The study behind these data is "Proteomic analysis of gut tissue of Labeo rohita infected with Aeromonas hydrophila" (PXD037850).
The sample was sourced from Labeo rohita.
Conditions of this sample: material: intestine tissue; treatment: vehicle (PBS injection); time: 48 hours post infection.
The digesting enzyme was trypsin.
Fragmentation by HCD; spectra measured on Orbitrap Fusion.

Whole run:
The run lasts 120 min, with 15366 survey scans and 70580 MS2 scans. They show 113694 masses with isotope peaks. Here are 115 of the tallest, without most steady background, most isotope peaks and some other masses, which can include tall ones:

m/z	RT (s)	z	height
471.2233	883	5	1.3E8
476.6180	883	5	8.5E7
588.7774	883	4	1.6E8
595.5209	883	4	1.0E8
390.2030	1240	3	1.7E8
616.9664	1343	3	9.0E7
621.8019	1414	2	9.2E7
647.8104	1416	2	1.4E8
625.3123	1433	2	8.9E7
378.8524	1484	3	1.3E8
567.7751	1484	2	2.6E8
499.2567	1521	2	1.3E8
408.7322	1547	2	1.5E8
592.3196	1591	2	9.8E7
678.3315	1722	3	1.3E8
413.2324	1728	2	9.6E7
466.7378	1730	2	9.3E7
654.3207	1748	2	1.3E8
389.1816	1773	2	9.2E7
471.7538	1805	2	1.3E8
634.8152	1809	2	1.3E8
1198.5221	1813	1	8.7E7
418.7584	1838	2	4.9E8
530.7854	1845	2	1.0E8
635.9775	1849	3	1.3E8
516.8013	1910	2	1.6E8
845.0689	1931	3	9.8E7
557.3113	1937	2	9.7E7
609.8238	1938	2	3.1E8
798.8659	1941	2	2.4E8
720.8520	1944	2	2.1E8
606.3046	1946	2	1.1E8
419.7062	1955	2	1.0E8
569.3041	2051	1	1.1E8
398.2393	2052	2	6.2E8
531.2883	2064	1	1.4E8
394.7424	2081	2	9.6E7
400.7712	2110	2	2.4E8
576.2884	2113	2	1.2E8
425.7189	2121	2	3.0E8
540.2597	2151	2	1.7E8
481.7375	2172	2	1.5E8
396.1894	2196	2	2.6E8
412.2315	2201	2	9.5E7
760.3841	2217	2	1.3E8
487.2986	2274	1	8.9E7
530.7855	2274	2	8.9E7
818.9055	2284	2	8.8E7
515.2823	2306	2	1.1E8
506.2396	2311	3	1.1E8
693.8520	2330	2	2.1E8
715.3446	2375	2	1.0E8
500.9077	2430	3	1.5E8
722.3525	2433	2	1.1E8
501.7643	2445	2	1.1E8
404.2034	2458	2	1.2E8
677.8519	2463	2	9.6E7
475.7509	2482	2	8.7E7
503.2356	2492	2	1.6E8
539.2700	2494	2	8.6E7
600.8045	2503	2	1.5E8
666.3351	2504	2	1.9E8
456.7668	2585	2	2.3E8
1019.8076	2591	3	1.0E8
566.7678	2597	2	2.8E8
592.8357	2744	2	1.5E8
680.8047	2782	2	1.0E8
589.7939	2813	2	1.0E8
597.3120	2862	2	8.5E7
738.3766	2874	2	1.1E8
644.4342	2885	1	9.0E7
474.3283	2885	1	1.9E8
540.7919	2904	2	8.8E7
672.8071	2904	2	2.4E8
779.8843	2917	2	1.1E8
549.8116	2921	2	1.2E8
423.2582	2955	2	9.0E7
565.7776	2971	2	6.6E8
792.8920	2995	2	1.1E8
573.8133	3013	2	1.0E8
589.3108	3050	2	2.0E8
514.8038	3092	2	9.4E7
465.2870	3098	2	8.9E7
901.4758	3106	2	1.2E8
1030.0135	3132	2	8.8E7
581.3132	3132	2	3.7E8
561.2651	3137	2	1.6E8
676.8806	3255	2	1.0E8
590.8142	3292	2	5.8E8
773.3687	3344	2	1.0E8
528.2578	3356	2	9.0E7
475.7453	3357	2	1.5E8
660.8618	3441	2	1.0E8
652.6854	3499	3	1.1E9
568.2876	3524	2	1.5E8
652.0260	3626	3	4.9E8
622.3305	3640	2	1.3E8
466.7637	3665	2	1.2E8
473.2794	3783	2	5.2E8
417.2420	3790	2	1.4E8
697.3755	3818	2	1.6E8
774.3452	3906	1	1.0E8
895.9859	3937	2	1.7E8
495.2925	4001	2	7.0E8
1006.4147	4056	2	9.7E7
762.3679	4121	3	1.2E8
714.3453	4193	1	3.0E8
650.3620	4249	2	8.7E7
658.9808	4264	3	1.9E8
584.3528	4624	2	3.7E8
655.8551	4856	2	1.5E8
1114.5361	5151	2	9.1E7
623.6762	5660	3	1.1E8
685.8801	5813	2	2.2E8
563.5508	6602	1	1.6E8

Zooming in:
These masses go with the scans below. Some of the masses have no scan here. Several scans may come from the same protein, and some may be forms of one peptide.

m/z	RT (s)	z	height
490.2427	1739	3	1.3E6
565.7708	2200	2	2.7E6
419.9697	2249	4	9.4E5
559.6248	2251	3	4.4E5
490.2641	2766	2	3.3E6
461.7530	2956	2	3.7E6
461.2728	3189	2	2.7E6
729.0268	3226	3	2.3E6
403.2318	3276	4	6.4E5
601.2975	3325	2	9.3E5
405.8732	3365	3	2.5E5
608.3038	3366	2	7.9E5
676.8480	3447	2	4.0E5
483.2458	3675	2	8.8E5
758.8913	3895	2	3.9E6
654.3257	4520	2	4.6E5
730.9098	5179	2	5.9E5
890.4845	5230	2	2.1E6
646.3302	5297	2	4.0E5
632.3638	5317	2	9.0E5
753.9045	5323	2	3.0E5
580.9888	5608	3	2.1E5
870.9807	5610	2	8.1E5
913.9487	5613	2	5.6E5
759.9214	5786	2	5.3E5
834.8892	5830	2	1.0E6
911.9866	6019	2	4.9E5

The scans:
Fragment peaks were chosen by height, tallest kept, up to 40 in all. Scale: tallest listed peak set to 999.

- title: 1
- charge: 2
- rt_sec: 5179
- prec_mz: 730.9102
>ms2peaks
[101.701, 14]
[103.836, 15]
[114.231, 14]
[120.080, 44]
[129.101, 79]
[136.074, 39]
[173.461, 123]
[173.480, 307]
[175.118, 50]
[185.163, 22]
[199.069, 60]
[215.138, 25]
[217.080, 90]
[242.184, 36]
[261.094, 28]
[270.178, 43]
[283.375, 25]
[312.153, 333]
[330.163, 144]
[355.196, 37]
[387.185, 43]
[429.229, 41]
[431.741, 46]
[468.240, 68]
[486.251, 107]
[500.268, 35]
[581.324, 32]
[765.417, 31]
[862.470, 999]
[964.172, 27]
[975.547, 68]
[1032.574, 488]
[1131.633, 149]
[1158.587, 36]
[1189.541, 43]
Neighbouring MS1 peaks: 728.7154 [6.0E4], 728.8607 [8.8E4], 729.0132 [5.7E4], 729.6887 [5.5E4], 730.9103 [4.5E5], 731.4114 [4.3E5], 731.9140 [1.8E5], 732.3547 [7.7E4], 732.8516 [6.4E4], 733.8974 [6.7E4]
Peak identities:
136.074,immonium Y
175.118,y1
199.069,b2-18
215.138,internal-TL
217.080,b2
270.178,internal-LVG
312.153,b3-18
330.163,b3
429.229,b4
431.741,y7^2
468.240,b5-18
486.251,b5
581.324,b6-18
765.417,y6
862.470,y7
975.547,y8
1032.574,y9
1131.633,y10
Best match: DTLVGIPTYVLNR
How sure: firm
Protein: unspecific monooxygenase (ROHU_027731, A0A498M8C2)

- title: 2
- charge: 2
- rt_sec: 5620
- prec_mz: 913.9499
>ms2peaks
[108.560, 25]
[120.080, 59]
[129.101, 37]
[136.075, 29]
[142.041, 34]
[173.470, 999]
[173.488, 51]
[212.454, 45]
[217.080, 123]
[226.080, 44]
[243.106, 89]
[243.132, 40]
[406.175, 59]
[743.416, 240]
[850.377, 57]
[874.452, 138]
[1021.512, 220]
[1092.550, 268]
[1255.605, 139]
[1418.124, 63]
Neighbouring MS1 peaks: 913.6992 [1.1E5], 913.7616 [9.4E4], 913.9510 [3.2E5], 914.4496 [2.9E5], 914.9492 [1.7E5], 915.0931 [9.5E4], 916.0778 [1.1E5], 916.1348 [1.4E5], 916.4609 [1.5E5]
Peak identities:
120.080,immonium F
136.075,immonium Y
217.080,b2
243.106,internal-NQ
243.132,internal-EI
743.416,y7
874.452,y8
1021.512,y9
1092.550,y10
1255.605,y11
Best match: SEINQYAFMPFGLGPR
How sure: good
Protein: unspecific monooxygenase (ROHU_027731, A0A498M8C2)

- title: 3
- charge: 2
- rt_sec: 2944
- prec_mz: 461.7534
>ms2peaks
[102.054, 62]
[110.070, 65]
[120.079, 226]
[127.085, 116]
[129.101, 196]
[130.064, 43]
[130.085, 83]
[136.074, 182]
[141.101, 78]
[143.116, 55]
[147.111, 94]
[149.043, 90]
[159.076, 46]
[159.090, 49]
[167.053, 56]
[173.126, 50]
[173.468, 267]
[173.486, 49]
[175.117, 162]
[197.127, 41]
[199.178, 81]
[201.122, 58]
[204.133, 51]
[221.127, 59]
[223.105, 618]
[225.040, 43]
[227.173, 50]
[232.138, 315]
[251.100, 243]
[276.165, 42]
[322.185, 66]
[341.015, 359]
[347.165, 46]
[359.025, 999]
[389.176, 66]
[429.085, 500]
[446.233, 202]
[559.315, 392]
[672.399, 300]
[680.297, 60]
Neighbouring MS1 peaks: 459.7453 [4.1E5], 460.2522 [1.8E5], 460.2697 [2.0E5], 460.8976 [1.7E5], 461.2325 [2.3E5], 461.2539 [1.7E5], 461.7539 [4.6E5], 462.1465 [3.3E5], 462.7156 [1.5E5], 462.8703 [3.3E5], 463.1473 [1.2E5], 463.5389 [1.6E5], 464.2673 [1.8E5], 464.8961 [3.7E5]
Peak identities:
136.074,immonium Y
175.117,y1
223.105,a2
232.138,y2
251.100,b2
347.165,y3
446.233,y4
559.315,y5
672.399,y6
Best match: SYIIVDGR
How sure: firm
Protein: Collagen alpha-6(VI) chain-like protein (ROHU_035255, A0A498LQS3)

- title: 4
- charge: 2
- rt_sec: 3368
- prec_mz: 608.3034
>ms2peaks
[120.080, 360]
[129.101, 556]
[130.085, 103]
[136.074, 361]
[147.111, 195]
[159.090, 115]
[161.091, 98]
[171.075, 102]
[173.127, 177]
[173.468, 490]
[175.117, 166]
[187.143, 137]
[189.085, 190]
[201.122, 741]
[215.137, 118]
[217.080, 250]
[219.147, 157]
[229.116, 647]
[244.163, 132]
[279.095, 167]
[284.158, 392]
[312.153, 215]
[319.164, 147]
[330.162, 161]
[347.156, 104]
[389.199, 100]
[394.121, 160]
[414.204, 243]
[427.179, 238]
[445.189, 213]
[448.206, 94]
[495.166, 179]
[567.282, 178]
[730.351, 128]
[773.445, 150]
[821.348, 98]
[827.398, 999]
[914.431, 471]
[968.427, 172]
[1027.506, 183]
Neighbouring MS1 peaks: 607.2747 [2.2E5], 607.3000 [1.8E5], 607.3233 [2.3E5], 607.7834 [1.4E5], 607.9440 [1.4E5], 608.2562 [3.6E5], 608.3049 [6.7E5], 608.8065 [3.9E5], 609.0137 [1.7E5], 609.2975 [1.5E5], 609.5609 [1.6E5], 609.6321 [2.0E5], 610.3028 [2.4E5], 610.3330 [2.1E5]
Peak identities:
120.080,immonium F
136.074,immonium Y
161.091,a2
171.075,b2-18
173.127,internal-LS-28
175.117,y1
187.143,internal-TL-28
189.085,b2
201.122,internal-LS
215.137,internal-TL
284.158,b3-18
389.199,b4
414.204,y7^2
567.282,y5
730.351,y6
827.398,y7
914.431,y8
1027.506,y9
Best match: STLSPYFTSGR
How sure: firm
Protein: unspecific monooxygenase (ROHU_027731, A0A498M8C2)

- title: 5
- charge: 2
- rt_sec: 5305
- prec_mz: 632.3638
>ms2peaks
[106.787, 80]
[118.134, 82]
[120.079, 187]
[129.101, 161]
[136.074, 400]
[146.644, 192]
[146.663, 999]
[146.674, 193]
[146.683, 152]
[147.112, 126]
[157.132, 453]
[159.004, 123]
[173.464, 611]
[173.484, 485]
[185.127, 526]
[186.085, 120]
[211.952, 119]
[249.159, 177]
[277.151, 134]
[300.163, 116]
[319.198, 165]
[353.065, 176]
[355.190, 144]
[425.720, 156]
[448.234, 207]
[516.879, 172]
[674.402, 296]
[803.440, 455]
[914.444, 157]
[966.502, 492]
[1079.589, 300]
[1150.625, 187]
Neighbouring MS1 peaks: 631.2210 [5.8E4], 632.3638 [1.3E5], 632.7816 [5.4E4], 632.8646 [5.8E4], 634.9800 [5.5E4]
Peak identities:
129.101,y1-18
136.074,immonium Y
147.112,y1
157.132,a2
185.127,b2
249.159,internal-LY-28
277.151,internal-LY
319.198,y3
448.234,y4
674.402,y6
803.440,y7
966.502,y8
1079.589,y9
1150.625,y10
Best match: LALYEILEATK
How sure: firm
Protein: Kininogen-1 (H4Q32_000042, A0ABQ8LHH9)

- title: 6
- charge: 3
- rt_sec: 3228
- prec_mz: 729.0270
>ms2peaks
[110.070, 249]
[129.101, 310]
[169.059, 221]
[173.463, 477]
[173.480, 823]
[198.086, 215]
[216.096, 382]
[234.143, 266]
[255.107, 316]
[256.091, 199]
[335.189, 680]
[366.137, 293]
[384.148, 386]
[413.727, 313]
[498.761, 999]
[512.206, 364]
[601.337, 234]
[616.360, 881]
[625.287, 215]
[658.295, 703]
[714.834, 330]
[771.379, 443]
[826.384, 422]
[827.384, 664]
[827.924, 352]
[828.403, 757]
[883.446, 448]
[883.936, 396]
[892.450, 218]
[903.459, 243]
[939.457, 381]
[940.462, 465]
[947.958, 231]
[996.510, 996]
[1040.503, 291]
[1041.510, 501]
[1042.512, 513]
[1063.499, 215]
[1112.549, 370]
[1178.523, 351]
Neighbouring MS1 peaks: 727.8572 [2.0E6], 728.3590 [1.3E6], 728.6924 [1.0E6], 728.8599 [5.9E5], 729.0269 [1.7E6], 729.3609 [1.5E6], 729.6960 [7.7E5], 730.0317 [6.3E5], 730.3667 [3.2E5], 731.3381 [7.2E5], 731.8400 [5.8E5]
Peak identities:
110.070,immonium H
129.101,y1-18
169.059,b2-18
234.143,y2
256.091,b3-18
335.189,y3
384.148,b4-18
512.206,b5-18
616.360,y6
625.287,b6-18
658.295,y12^2
714.834,y13^2
771.379,y14^2
827.924,y15^2
1063.499,y10
1178.523,y11
Best match: EGSQQLLLHDC[+57.0215]SAEPAITSK isolated at M+1
How sure: good
Protein: Kininogen-1 (H4Q32_000042, A0ABQ8LHH9)

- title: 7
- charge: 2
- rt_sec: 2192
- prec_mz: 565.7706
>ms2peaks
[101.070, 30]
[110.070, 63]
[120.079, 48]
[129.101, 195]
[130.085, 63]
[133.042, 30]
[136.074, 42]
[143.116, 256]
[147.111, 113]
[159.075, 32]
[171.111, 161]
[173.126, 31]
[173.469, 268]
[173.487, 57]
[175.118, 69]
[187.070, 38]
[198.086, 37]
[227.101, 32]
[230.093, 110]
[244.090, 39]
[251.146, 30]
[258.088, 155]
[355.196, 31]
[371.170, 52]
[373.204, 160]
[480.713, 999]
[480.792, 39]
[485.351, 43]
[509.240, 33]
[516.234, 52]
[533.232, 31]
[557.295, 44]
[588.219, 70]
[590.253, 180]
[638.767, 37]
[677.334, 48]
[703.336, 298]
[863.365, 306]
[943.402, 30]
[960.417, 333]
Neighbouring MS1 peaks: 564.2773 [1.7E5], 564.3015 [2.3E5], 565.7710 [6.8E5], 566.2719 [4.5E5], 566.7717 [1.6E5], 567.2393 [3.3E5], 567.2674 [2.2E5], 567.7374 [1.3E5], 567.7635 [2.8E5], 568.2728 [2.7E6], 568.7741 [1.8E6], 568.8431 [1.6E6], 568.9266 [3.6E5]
Peak identities:
129.101,y1-18
130.085,y1-17
133.042,immonium C(cam)
143.116,a2
147.111,y1
171.111,b2
227.101,internal-PE
230.093,internal-PC[+57.0215]-28
258.088,internal-PC[+57.0215]
355.196,y3-18
371.170,internal-PC[+57.0215]L
373.204,y3
480.713,y8^2
516.234,y9^2
533.232,y4
588.219,internal-PC[+57.0215]LGC[+57.0215]
590.253,y5
703.336,y6
863.365,y7
960.417,y8
Best match: VAPC[+57.0215]LGC[+57.0215]PEK
How sure: firm
Protein: Kininogen-1 (H4Q32_000042, A0ABQ8LHH9)

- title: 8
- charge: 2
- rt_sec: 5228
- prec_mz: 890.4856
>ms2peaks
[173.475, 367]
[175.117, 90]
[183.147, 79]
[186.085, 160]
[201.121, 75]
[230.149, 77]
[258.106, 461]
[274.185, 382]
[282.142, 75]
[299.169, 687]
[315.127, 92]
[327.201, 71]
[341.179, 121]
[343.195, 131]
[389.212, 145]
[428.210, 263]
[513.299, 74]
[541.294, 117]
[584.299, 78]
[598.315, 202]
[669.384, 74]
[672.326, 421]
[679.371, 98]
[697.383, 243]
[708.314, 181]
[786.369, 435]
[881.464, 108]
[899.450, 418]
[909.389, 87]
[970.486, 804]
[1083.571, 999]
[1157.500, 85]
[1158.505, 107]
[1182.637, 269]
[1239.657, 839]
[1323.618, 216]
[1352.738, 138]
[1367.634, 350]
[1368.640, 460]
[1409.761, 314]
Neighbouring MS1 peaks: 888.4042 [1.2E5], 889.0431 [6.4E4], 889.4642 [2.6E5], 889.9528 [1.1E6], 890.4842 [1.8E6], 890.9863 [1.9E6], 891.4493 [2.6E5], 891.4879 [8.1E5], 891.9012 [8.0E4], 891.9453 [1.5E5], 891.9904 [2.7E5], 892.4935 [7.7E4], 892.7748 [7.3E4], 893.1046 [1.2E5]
Peak identities:
175.117,y1
258.106,b3
274.185,y2
299.169,internal-ALN
327.201,internal-GLGV
389.212,y3
428.210,b5
513.299,a6
541.294,b6
598.315,b7
669.384,a8
672.326,y6
679.371,b8-18
697.383,b8
786.369,y7
881.464,precursor-18^2
899.450,y8
970.486,y9
1083.571,y10
1182.637,y11
1239.657,y12
1352.738,y13
1409.761,y14
Best match: AADIGLGVIALNPADDVR
How sure: firm
Protein: Collagen alpha-6(VI) chain-like protein (ROHU_035255, A0A498LQS3)

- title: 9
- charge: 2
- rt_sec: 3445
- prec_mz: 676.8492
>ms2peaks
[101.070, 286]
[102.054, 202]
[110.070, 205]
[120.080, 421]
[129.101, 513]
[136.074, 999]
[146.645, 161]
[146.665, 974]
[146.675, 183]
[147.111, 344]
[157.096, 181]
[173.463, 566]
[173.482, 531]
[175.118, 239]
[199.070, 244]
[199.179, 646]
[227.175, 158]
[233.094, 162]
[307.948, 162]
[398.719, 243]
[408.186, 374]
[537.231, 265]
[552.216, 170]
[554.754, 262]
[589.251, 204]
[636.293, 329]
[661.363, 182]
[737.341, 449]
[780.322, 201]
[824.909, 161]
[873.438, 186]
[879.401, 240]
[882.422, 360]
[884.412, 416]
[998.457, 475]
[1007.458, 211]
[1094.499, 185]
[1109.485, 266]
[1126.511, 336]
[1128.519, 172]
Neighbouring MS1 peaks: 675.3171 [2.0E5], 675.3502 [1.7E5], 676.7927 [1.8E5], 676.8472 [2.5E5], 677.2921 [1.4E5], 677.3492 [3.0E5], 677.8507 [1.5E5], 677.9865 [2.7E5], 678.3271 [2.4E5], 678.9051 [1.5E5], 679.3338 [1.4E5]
Peak identities:
101.070,immonium Q
102.054,immonium E
120.080,immonium F
129.101,y1-18
147.111,y1
199.179,a2
227.175,b2
408.186,y3
537.231,y4
554.754,y9-18^2
636.293,y5
737.341,y6
884.412,y7
998.457,y8
1109.485,y9-17
1126.511,y9
Best match: LLQNFTVETC[+57.0215]K
How sure: firm
Protein: unspecific monooxygenase (ROHU_027731, A0A498M8C2)

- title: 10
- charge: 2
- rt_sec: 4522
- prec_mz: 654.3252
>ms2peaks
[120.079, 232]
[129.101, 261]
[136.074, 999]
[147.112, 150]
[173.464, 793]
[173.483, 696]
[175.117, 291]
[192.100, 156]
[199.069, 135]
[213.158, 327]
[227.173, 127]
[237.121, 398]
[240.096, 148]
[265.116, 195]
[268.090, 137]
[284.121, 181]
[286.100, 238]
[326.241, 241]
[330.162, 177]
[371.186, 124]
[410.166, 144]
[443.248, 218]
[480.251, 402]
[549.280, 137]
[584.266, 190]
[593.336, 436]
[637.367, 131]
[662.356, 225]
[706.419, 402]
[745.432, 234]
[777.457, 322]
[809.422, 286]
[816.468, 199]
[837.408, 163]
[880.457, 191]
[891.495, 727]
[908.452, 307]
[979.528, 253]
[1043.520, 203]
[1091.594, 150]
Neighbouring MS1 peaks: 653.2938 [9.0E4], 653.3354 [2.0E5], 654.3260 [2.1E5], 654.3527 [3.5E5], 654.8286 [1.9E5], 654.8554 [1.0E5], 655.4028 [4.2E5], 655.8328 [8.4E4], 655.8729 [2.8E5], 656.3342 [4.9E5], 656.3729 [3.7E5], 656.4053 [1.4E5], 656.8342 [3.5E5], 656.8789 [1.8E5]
Peak identities:
120.079,immonium F
136.074,immonium Y
175.117,y1
237.121,a2
265.116,b2
410.166,b3-18
549.280,y4
662.356,y5
809.422,y6
880.457,y7
979.528,y8-64
1043.520,y8
Best match: YTYAFLNM[+15.9949]LR
How sure: firm
Protein: Collagen alpha-6(VI) chain-like protein (ROHU_035255, A0A498LQS3)
Likely co-fragmented peptide: ESSINALIFTGR (2+, m/z 654.35): y4 480.251, y5 593.336, y6 706.419, y7 777.457, y8 891.495

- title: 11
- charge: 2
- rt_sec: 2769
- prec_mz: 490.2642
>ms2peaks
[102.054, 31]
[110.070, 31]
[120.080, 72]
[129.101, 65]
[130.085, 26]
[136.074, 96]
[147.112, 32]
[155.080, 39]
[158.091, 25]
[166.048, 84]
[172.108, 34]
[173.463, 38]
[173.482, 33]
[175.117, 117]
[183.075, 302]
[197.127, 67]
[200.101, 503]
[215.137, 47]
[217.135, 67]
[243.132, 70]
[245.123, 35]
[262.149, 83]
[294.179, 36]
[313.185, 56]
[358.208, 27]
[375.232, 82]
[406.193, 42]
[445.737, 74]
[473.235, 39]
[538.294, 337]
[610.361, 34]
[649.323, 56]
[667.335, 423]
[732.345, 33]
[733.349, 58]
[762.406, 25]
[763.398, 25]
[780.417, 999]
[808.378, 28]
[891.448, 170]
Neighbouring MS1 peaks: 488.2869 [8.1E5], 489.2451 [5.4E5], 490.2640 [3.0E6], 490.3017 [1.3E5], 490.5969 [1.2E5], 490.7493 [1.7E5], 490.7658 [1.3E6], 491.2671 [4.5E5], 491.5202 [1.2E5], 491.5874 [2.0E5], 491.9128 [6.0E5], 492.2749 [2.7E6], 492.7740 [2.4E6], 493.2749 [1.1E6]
Peak identities:
102.054,immonium E
136.074,immonium Y
158.091,y1-17
172.108,a2
175.117,y1
183.075,b2-17
200.101,b2
215.137,internal-LE-28
243.132,internal-LE
245.123,y2-17
262.149,y2
313.185,b3
358.208,y3-17
375.232,y3
406.193,internal-LEY
445.737,y7-18^2
538.294,y4
649.323,y5-18
667.335,y5
762.406,y6-18
763.398,y6-17
780.417,y6
891.448,y7-17
Best match: AQLEYLSR
How sure: firm
Protein: Collagen alpha-6(VI) chain-like protein (ROHU_035255, A0A498LQS3)

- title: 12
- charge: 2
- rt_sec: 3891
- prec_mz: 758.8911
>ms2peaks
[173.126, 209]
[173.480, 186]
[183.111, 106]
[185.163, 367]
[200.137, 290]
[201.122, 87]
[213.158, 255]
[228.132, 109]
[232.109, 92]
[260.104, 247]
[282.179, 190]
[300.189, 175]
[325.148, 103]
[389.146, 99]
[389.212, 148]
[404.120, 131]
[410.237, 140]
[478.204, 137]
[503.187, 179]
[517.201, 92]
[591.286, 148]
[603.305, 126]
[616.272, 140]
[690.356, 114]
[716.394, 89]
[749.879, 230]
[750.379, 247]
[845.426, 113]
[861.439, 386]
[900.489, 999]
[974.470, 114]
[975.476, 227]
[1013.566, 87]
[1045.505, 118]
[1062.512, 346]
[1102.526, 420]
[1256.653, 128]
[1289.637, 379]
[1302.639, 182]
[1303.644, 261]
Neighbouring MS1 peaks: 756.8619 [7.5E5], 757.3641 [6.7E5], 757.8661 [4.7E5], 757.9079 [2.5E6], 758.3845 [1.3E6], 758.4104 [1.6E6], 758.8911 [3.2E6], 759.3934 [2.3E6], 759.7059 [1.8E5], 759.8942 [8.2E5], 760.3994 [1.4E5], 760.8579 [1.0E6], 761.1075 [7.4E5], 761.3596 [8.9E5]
Peak identities:
200.137,a2
228.132,b2
325.148,b4-17
749.879,precursor-18^2
750.379,precursor-18^2 M+1
861.439,y7
975.476,y8
1062.512,y9
1289.637,y12
Best match: QVGGISNPEFALER
How sure: good
Protein: Collagen alpha-6(VI) chain-like protein (ROHU_035255, A0A498LQS3)
Likely co-fragmented peptide: LVSIGAEEIVDGNAK (2+, m/z 757.91): b2 213.158, b3 300.189, y4 389.212, y6 603.305, y8 845.426, y9 974.470, y10 1045.505, y11 1102.526, y13 1302.639

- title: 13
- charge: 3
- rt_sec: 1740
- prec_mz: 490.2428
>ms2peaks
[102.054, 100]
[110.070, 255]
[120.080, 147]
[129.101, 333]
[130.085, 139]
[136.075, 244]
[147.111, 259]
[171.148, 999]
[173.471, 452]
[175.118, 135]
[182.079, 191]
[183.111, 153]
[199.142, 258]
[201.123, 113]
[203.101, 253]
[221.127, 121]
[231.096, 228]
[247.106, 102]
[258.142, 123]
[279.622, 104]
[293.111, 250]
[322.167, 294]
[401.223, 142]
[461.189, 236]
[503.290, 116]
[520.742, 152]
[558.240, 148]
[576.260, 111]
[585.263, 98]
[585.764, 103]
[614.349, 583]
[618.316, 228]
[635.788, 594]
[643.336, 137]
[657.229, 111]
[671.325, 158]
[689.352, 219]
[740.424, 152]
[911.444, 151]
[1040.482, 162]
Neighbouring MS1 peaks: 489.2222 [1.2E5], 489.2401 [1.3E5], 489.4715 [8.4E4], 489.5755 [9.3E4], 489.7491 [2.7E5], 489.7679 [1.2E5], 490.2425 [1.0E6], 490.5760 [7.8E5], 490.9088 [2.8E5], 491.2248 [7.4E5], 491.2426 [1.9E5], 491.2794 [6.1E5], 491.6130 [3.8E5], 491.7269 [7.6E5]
Peak identities:
102.054,immonium E
110.070,immonium H
129.101,y1-18
130.085,y1-17
147.111,y1
171.148,a2
183.111,internal-VT-18
199.142,b2
201.123,internal-VT
203.101,internal-TE-28
231.096,internal-TE
258.142,y2-18
520.742,y8^2
576.260,y9-18^2
585.263,y9^2
585.764,y9^2 M+1
614.349,y5
635.788,y10^2
911.444,y7
1040.482,y8
Best match: VVTEEC[+57.0215]HPLQEK
How sure: firm
Protein: Kininogen-1 (H4Q32_000042, A0ABQ8LHH9)

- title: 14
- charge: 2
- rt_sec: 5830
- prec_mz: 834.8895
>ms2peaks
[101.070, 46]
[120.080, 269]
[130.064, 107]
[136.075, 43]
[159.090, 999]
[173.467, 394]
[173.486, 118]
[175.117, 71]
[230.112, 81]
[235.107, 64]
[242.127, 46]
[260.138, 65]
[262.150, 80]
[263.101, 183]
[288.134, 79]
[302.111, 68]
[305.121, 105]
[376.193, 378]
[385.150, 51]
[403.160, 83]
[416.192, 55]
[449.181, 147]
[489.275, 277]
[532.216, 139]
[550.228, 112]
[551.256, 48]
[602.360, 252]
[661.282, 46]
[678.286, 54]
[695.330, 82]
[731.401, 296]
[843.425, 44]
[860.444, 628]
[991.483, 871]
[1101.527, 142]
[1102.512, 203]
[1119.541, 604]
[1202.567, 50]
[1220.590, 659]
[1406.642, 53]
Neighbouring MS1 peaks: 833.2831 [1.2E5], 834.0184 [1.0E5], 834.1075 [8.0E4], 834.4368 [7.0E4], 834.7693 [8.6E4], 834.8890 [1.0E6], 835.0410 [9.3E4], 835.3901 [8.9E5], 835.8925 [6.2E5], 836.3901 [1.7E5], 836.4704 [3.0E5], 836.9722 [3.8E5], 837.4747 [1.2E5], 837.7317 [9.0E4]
Peak identities:
101.070,immonium Q
120.080,immonium F
159.090,immonium W
175.117,y1
230.112,internal-TQ
235.107,a2
260.138,internal-WT-28
262.150,y2
263.101,b2
288.134,internal-WT
302.111,internal-DW
376.193,y3
385.150,internal-DWT-18
403.160,internal-DWT
416.192,internal-WTQ
449.181,b3
489.275,y4
532.216,b4-18
550.228,b4
602.360,y5
678.286,b5
695.330,y11-17^2
731.401,y6
843.425,y7-17
860.444,y7
991.483,y8
1101.527,y9-18
1102.512,y9-17
1119.541,y9
1220.590,y10
Best match: FDWTQMEELINSR
How sure: firm
Protein: Collagen alpha-6(VI) chain-like protein (ROHU_035255, A0A498LQS3)

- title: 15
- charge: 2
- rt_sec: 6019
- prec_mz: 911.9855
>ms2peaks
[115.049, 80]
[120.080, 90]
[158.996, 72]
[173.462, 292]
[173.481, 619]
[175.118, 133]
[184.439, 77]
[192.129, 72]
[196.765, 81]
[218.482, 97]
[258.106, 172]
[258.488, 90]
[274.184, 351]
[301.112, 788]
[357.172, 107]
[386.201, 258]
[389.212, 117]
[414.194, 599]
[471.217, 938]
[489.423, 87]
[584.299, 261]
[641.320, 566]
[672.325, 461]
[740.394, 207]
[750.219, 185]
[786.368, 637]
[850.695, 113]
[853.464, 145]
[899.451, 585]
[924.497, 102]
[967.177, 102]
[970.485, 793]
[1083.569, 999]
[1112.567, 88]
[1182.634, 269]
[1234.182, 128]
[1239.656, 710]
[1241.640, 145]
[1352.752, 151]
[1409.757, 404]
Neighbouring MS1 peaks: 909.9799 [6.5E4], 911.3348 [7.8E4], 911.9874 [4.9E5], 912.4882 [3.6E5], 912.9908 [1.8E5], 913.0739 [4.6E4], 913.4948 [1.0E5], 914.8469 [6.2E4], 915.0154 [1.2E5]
Relative to scan 8, this peptide measures about 43.00 Da heavier. Shared peaks include scan 8's y7, y8, y9, y10, y11, y12, y13 and y14. Shifted by that mass: scan 8's b3 to 301.112, b5 to 471.217, b6 to 584.299, b7 to 641.320, b8 to 740.394.
Peak identities:
115.049,b1
175.118,y1
274.184,y2
301.112,b3
357.172,internal-ADIG
386.201,a4
389.212,y3
414.194,b4
471.217,b5
584.299,b6
641.320,b7
672.325,y6
740.394,b8
786.368,y7
853.464,b9
899.451,y8
924.497,b10
970.485,y9
1083.569,y10
1182.634,y11
1239.656,y12
1352.752,y13
1409.757,y14
Best match: [+43.0058]-AADIGLGVIALNPADDVR
How sure: good
Protein: Collagen alpha-6(VI) chain-like protein (ROHU_035255, A0A498LQS3)

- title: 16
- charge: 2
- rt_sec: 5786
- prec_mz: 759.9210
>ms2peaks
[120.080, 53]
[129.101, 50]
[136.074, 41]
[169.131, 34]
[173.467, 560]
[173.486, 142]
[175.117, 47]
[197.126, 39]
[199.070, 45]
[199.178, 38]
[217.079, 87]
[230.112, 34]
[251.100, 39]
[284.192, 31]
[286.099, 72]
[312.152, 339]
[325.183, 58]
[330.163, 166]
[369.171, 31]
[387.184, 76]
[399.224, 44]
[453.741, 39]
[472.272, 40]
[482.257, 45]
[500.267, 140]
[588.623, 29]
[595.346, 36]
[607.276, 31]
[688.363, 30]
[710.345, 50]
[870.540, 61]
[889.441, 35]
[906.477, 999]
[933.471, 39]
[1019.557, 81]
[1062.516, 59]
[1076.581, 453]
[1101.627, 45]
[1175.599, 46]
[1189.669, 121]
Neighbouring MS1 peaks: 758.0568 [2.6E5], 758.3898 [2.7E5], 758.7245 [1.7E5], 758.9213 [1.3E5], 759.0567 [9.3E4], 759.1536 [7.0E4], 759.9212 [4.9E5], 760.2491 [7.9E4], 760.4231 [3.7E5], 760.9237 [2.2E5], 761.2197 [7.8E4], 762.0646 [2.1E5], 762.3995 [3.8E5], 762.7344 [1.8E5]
Peak identities:
136.074,immonium Y
169.131,internal-PV-28
175.117,y1
197.126,internal-PV
199.070,b2-18
217.079,b2
284.192,internal-LIG
312.152,b3-18
330.163,b3
453.741,y7^2
472.272,a5
482.257,b5-18
500.267,b5
889.441,y7-17
906.477,y7
1019.557,y8
1076.581,y9
1189.669,y10
Best match: DTLIGIPVYVLC[+57.0215]R
How sure: firm
Protein: unspecific monooxygenase (ROHU_027731, A0A498M8C2)

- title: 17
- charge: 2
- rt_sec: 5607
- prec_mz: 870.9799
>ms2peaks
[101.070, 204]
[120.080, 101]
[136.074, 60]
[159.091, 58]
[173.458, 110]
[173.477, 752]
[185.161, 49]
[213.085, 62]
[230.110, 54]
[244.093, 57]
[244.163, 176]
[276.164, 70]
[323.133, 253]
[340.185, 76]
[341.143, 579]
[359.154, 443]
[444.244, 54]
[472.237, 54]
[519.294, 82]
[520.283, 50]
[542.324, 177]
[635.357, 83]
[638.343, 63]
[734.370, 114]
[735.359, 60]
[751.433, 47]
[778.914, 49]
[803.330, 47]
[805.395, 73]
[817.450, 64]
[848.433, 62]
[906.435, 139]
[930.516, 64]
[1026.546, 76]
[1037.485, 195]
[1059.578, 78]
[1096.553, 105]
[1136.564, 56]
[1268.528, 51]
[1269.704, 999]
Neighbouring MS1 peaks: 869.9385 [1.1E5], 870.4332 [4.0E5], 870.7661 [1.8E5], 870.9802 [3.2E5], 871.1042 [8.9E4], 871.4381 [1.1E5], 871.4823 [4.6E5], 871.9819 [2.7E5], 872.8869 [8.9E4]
Peak identities:
101.070,immonium Q
120.080,immonium F
213.085,b2-18
230.110,internal-TQ
244.163,y2
340.185,internal-PLE
341.143,b3-18
359.154,b3
444.244,a4
472.237,b4
519.294,y4
635.357,y11^2
638.343,internal-PLELNA
817.450,y7
1059.578,y9
1269.704,y11
Best match: ETQIPLELNAIFQPK
How sure: good
Protein: unspecific monooxygenase (ROHU_027731, A0A498M8C2)

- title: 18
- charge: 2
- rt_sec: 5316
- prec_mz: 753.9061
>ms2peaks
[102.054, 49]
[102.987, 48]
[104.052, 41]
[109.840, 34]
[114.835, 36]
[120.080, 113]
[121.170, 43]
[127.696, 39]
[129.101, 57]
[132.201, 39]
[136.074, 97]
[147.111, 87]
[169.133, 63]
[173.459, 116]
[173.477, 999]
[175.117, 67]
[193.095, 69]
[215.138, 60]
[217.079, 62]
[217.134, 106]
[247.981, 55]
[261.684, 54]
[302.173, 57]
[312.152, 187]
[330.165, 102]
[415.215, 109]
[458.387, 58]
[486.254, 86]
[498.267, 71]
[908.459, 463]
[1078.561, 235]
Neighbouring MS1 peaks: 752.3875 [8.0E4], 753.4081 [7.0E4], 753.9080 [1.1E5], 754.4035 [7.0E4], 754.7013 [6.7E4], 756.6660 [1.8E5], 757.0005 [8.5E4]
Peak identities:
136.074,immonium Y
175.117,y1
217.079,b2
302.173,a3
312.152,b3-18
330.165,b3
486.254,b5
908.459,y7
1078.561,y9
Best match: DTLVGIPTYVLC[+57.0215]R
How sure: good
Protein: unspecific monooxygenase (ROHU_027731, A0A498M8C2)

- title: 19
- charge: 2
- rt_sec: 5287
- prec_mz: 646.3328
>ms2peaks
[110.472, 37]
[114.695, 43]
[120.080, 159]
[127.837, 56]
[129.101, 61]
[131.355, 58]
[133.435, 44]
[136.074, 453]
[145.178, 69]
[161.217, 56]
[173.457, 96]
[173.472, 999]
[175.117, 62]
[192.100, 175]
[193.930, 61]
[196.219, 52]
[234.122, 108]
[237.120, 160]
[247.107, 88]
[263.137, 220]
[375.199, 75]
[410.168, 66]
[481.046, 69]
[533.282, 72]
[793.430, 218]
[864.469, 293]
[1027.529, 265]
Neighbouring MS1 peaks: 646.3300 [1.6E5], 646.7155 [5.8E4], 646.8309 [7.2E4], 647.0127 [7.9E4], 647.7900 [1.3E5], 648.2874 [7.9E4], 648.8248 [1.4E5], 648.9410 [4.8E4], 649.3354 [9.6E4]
Compared with scan 10, this peptide measures about 15.98 Da lighter. Recurring here: scan 10's y1. Moved by the same mass: that scan's y4 to 533.282, y6 to 793.430, y7 to 864.469, y8 to 1027.529.
Peak identities:
120.080,immonium F
136.074,immonium Y
175.117,y1
237.120,a2
247.107,b2-18
375.199,internal-FLN
410.168,b3-18
533.282,y4
793.430,y6
864.469,y7
1027.529,y8
Best match: YTYAFLNMLR
How sure: good
Protein: Collagen alpha-6(VI) chain-like protein (ROHU_035255, A0A498LQS3)

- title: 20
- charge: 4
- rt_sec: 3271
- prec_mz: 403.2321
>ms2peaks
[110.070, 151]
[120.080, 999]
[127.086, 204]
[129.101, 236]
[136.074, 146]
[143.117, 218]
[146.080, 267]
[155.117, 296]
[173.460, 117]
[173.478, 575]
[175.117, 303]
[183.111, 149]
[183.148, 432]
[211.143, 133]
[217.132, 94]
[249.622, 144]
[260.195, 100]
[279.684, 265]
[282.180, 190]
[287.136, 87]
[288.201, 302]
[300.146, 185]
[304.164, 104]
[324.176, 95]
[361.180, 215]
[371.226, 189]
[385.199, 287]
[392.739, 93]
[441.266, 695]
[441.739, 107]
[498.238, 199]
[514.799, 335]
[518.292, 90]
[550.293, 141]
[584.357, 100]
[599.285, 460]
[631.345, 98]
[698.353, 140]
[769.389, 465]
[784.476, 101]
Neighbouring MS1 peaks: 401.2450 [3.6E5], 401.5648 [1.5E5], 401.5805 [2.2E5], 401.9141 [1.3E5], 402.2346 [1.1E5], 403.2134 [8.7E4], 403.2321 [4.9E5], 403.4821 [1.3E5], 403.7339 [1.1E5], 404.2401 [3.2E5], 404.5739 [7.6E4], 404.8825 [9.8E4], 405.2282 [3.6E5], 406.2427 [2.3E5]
Peak identities:
110.070,immonium H
120.080,immonium F
175.117,y1
183.148,internal-PI-28
211.143,internal-PI
249.622,y4^2
282.180,internal-PIA
300.146,y5^2
361.180,y3
371.226,b3
385.199,y7^2
441.739,y8^2
498.238,y4
518.292,internal-KEIF
599.285,y5
698.353,y6
769.389,y7
Best match: LKEIFPIAVTHADR
How sure: firm
Protein: unspecific monooxygenase (ROHU_027731, A0A498M8C2)

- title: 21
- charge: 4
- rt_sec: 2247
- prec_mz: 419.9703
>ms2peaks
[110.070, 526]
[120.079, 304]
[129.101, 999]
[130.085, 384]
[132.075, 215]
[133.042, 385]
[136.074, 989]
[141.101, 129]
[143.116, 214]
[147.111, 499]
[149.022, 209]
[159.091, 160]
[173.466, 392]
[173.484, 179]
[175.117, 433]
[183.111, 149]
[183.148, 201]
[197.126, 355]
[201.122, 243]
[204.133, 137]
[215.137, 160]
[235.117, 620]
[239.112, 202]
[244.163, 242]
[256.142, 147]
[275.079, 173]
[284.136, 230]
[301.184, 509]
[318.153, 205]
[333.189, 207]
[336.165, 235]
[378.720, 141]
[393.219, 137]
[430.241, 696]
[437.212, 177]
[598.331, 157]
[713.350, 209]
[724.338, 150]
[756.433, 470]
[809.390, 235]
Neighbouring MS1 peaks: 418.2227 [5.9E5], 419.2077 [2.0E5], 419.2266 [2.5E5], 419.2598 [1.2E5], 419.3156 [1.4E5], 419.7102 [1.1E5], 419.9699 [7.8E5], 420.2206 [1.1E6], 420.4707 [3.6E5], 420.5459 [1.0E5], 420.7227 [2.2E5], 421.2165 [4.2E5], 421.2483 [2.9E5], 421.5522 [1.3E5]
Peak identities:
110.070,immonium H
129.101,y1-18
130.085,y1-17
133.042,immonium C(cam)
147.111,y1
159.091,immonium W
318.153,b3-18
333.189,y2
336.165,b3
378.720,y6^2
430.241,y3
437.212,b4
756.433,y6
Best match: TPHTPLNC[+57.0215]PTKPWK
How sure: good
Protein: Kininogen-1 (H4Q32_000042, A0ABQ8LHH9)

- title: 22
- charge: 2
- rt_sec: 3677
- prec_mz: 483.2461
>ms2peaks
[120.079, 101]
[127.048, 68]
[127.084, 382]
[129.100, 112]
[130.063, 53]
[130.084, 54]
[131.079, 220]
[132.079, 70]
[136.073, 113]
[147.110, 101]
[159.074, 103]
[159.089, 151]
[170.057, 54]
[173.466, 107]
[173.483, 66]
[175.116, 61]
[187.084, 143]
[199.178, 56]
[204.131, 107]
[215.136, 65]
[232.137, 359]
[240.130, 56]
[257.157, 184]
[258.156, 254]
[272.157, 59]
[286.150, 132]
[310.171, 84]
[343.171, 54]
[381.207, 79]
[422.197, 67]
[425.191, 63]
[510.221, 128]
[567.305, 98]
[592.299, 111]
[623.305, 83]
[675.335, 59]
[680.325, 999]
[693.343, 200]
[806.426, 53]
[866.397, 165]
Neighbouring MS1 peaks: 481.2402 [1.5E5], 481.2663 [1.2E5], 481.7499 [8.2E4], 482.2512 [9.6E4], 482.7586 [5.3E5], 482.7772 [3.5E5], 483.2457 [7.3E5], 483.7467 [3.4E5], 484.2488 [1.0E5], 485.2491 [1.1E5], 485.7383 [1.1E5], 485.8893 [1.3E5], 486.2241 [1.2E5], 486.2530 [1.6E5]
Peak identities:
136.073,immonium Y
159.089,immonium W
175.116,y1
232.137,y2
258.156,a2
286.150,b2
343.171,b3
425.191,y7-17^2
510.221,y4
623.305,y5
680.325,y6
866.397,y7
Best match: VWGIYDGR
How sure: firm
Protein: unspecific monooxygenase (ROHU_027731, A0A498M8C2)

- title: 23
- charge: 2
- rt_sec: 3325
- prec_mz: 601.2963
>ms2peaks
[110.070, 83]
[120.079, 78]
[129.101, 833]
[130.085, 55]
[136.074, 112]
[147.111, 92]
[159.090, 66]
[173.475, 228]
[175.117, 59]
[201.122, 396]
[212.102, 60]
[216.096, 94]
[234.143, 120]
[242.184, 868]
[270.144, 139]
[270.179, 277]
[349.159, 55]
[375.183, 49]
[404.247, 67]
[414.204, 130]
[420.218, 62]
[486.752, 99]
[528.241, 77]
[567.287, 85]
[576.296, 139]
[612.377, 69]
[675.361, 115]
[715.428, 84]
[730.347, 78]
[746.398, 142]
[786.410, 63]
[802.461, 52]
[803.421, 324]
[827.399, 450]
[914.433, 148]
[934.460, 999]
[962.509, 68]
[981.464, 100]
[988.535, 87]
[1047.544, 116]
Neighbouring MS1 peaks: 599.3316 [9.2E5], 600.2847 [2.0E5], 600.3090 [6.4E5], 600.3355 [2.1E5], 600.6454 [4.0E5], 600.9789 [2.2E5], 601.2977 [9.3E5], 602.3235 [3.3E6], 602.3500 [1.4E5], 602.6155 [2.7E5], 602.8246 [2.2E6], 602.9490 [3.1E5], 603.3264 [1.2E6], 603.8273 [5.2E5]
Peak identities:
120.079,immonium F
136.074,immonium Y
175.117,y1
270.144,b3-18
375.183,b4
414.204,y7^2
420.218,y4
567.287,y5
730.347,y6
827.399,y7
914.433,y8
Best match: SSLSPYFTSGR
How sure: firm
Protein: unspecific monooxygenase (ROHU_027731, A0A498M8C2)

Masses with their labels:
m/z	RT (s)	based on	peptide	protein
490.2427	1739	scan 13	VVTEEC[+57.0215]HPLQEK	Kininogen-1 (A0ABQ8LHH9)
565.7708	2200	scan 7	VAPC[+57.0215]LGC[+57.0215]PEK	Kininogen-1 (A0ABQ8LHH9)
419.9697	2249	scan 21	TPHTPLNC[+57.0215]PTKPWK	Kininogen-1 (A0ABQ8LHH9)
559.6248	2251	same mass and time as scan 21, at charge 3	TPHTPLNC[+57.0215]PTKPWK	Kininogen-1 (A0ABQ8LHH9)
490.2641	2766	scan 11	AQLEYLSR	Collagen alpha-6(VI) chain-like protein (A0A498LQS3)
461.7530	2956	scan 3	SYIIVDGR	Collagen alpha-6(VI) chain-like protein (A0A498LQS3)
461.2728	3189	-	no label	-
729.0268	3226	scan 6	EGSQQLLLHDC[+57.0215]SAEPAITSK isolated at M+1	Kininogen-1 (A0ABQ8LHH9)
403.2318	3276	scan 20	LKEIFPIAVTHADR	unspecific monooxygenase (A0A498M8C2)
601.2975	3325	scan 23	SSLSPYFTSGR	unspecific monooxygenase (A0A498M8C2)
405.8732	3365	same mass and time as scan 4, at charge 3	STLSPYFTSGR	unspecific monooxygenase (A0A498M8C2)
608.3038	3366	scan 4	STLSPYFTSGR	unspecific monooxygenase (A0A498M8C2)
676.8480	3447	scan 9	LLQNFTVETC[+57.0215]K	unspecific monooxygenase (A0A498M8C2)
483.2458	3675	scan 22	VWGIYDGR	unspecific monooxygenase (A0A498M8C2)
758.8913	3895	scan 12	QVGGISNPEFALER	Collagen alpha-6(VI) chain-like protein (A0A498LQS3)
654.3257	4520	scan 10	YTYAFLNM[+15.9949]LR	Collagen alpha-6(VI) chain-like protein (A0A498LQS3)
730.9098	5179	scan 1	DTLVGIPTYVLNR	unspecific monooxygenase (A0A498M8C2)
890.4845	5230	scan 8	AADIGLGVIALNPADDVR	Collagen alpha-6(VI) chain-like protein (A0A498LQS3)
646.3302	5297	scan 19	YTYAFLNMLR	Collagen alpha-6(VI) chain-like protein (A0A498LQS3)
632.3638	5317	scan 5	LALYEILEATK	Kininogen-1 (A0ABQ8LHH9)
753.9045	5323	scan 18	DTLVGIPTYVLC[+57.0215]R	unspecific monooxygenase (A0A498M8C2)
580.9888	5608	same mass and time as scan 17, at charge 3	ETQIPLELNAIFQPK	unspecific monooxygenase (A0A498M8C2)
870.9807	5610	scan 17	ETQIPLELNAIFQPK	unspecific monooxygenase (A0A498M8C2)
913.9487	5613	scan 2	SEINQYAFMPFGLGPR	unspecific monooxygenase (A0A498M8C2)
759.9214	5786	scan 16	DTLIGIPVYVLC[+57.0215]R	unspecific monooxygenase (A0A498M8C2)
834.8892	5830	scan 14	FDWTQMEELINSR	Collagen alpha-6(VI) chain-like protein (A0A498LQS3)
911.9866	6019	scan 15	[+43.0058]-AADIGLGVIALNPADDVR	Collagen alpha-6(VI) chain-like protein (A0A498LQS3)

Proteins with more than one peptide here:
- Scans 1, 2, 4, 9, 16, 17, 18, 20, 22 and 23: 10 peptides of unspecific monooxygenase (ROHU_027731, A0A498M8C2). These scans cover residues 46-53, 108-118, 252-264, 286-301, 320-330, 475-488, 807-821, 1084-1096, 1296-1306 and 1540-1552 of its 1649 residues.
- Scans 3, 8, 10, 11, 12, 14, 15 and 19: 6 peptides of Collagen alpha-6(VI) chain-like protein (ROHU_035255, A0A498LQS3). These scans cover residues 2156-2173, 2183-2190, 2309-2322, 2353-2360, 2378-2390 and 2407-2416 of its 2637 residues.
- Scans 5, 6, 7, 13 and 21: 5 peptides of Kininogen-1 (H4Q32_000042, A0ABQ8LHH9). These scans cover residues 56-66, 118-147, 212-223 and 296-309 of its 345 residues.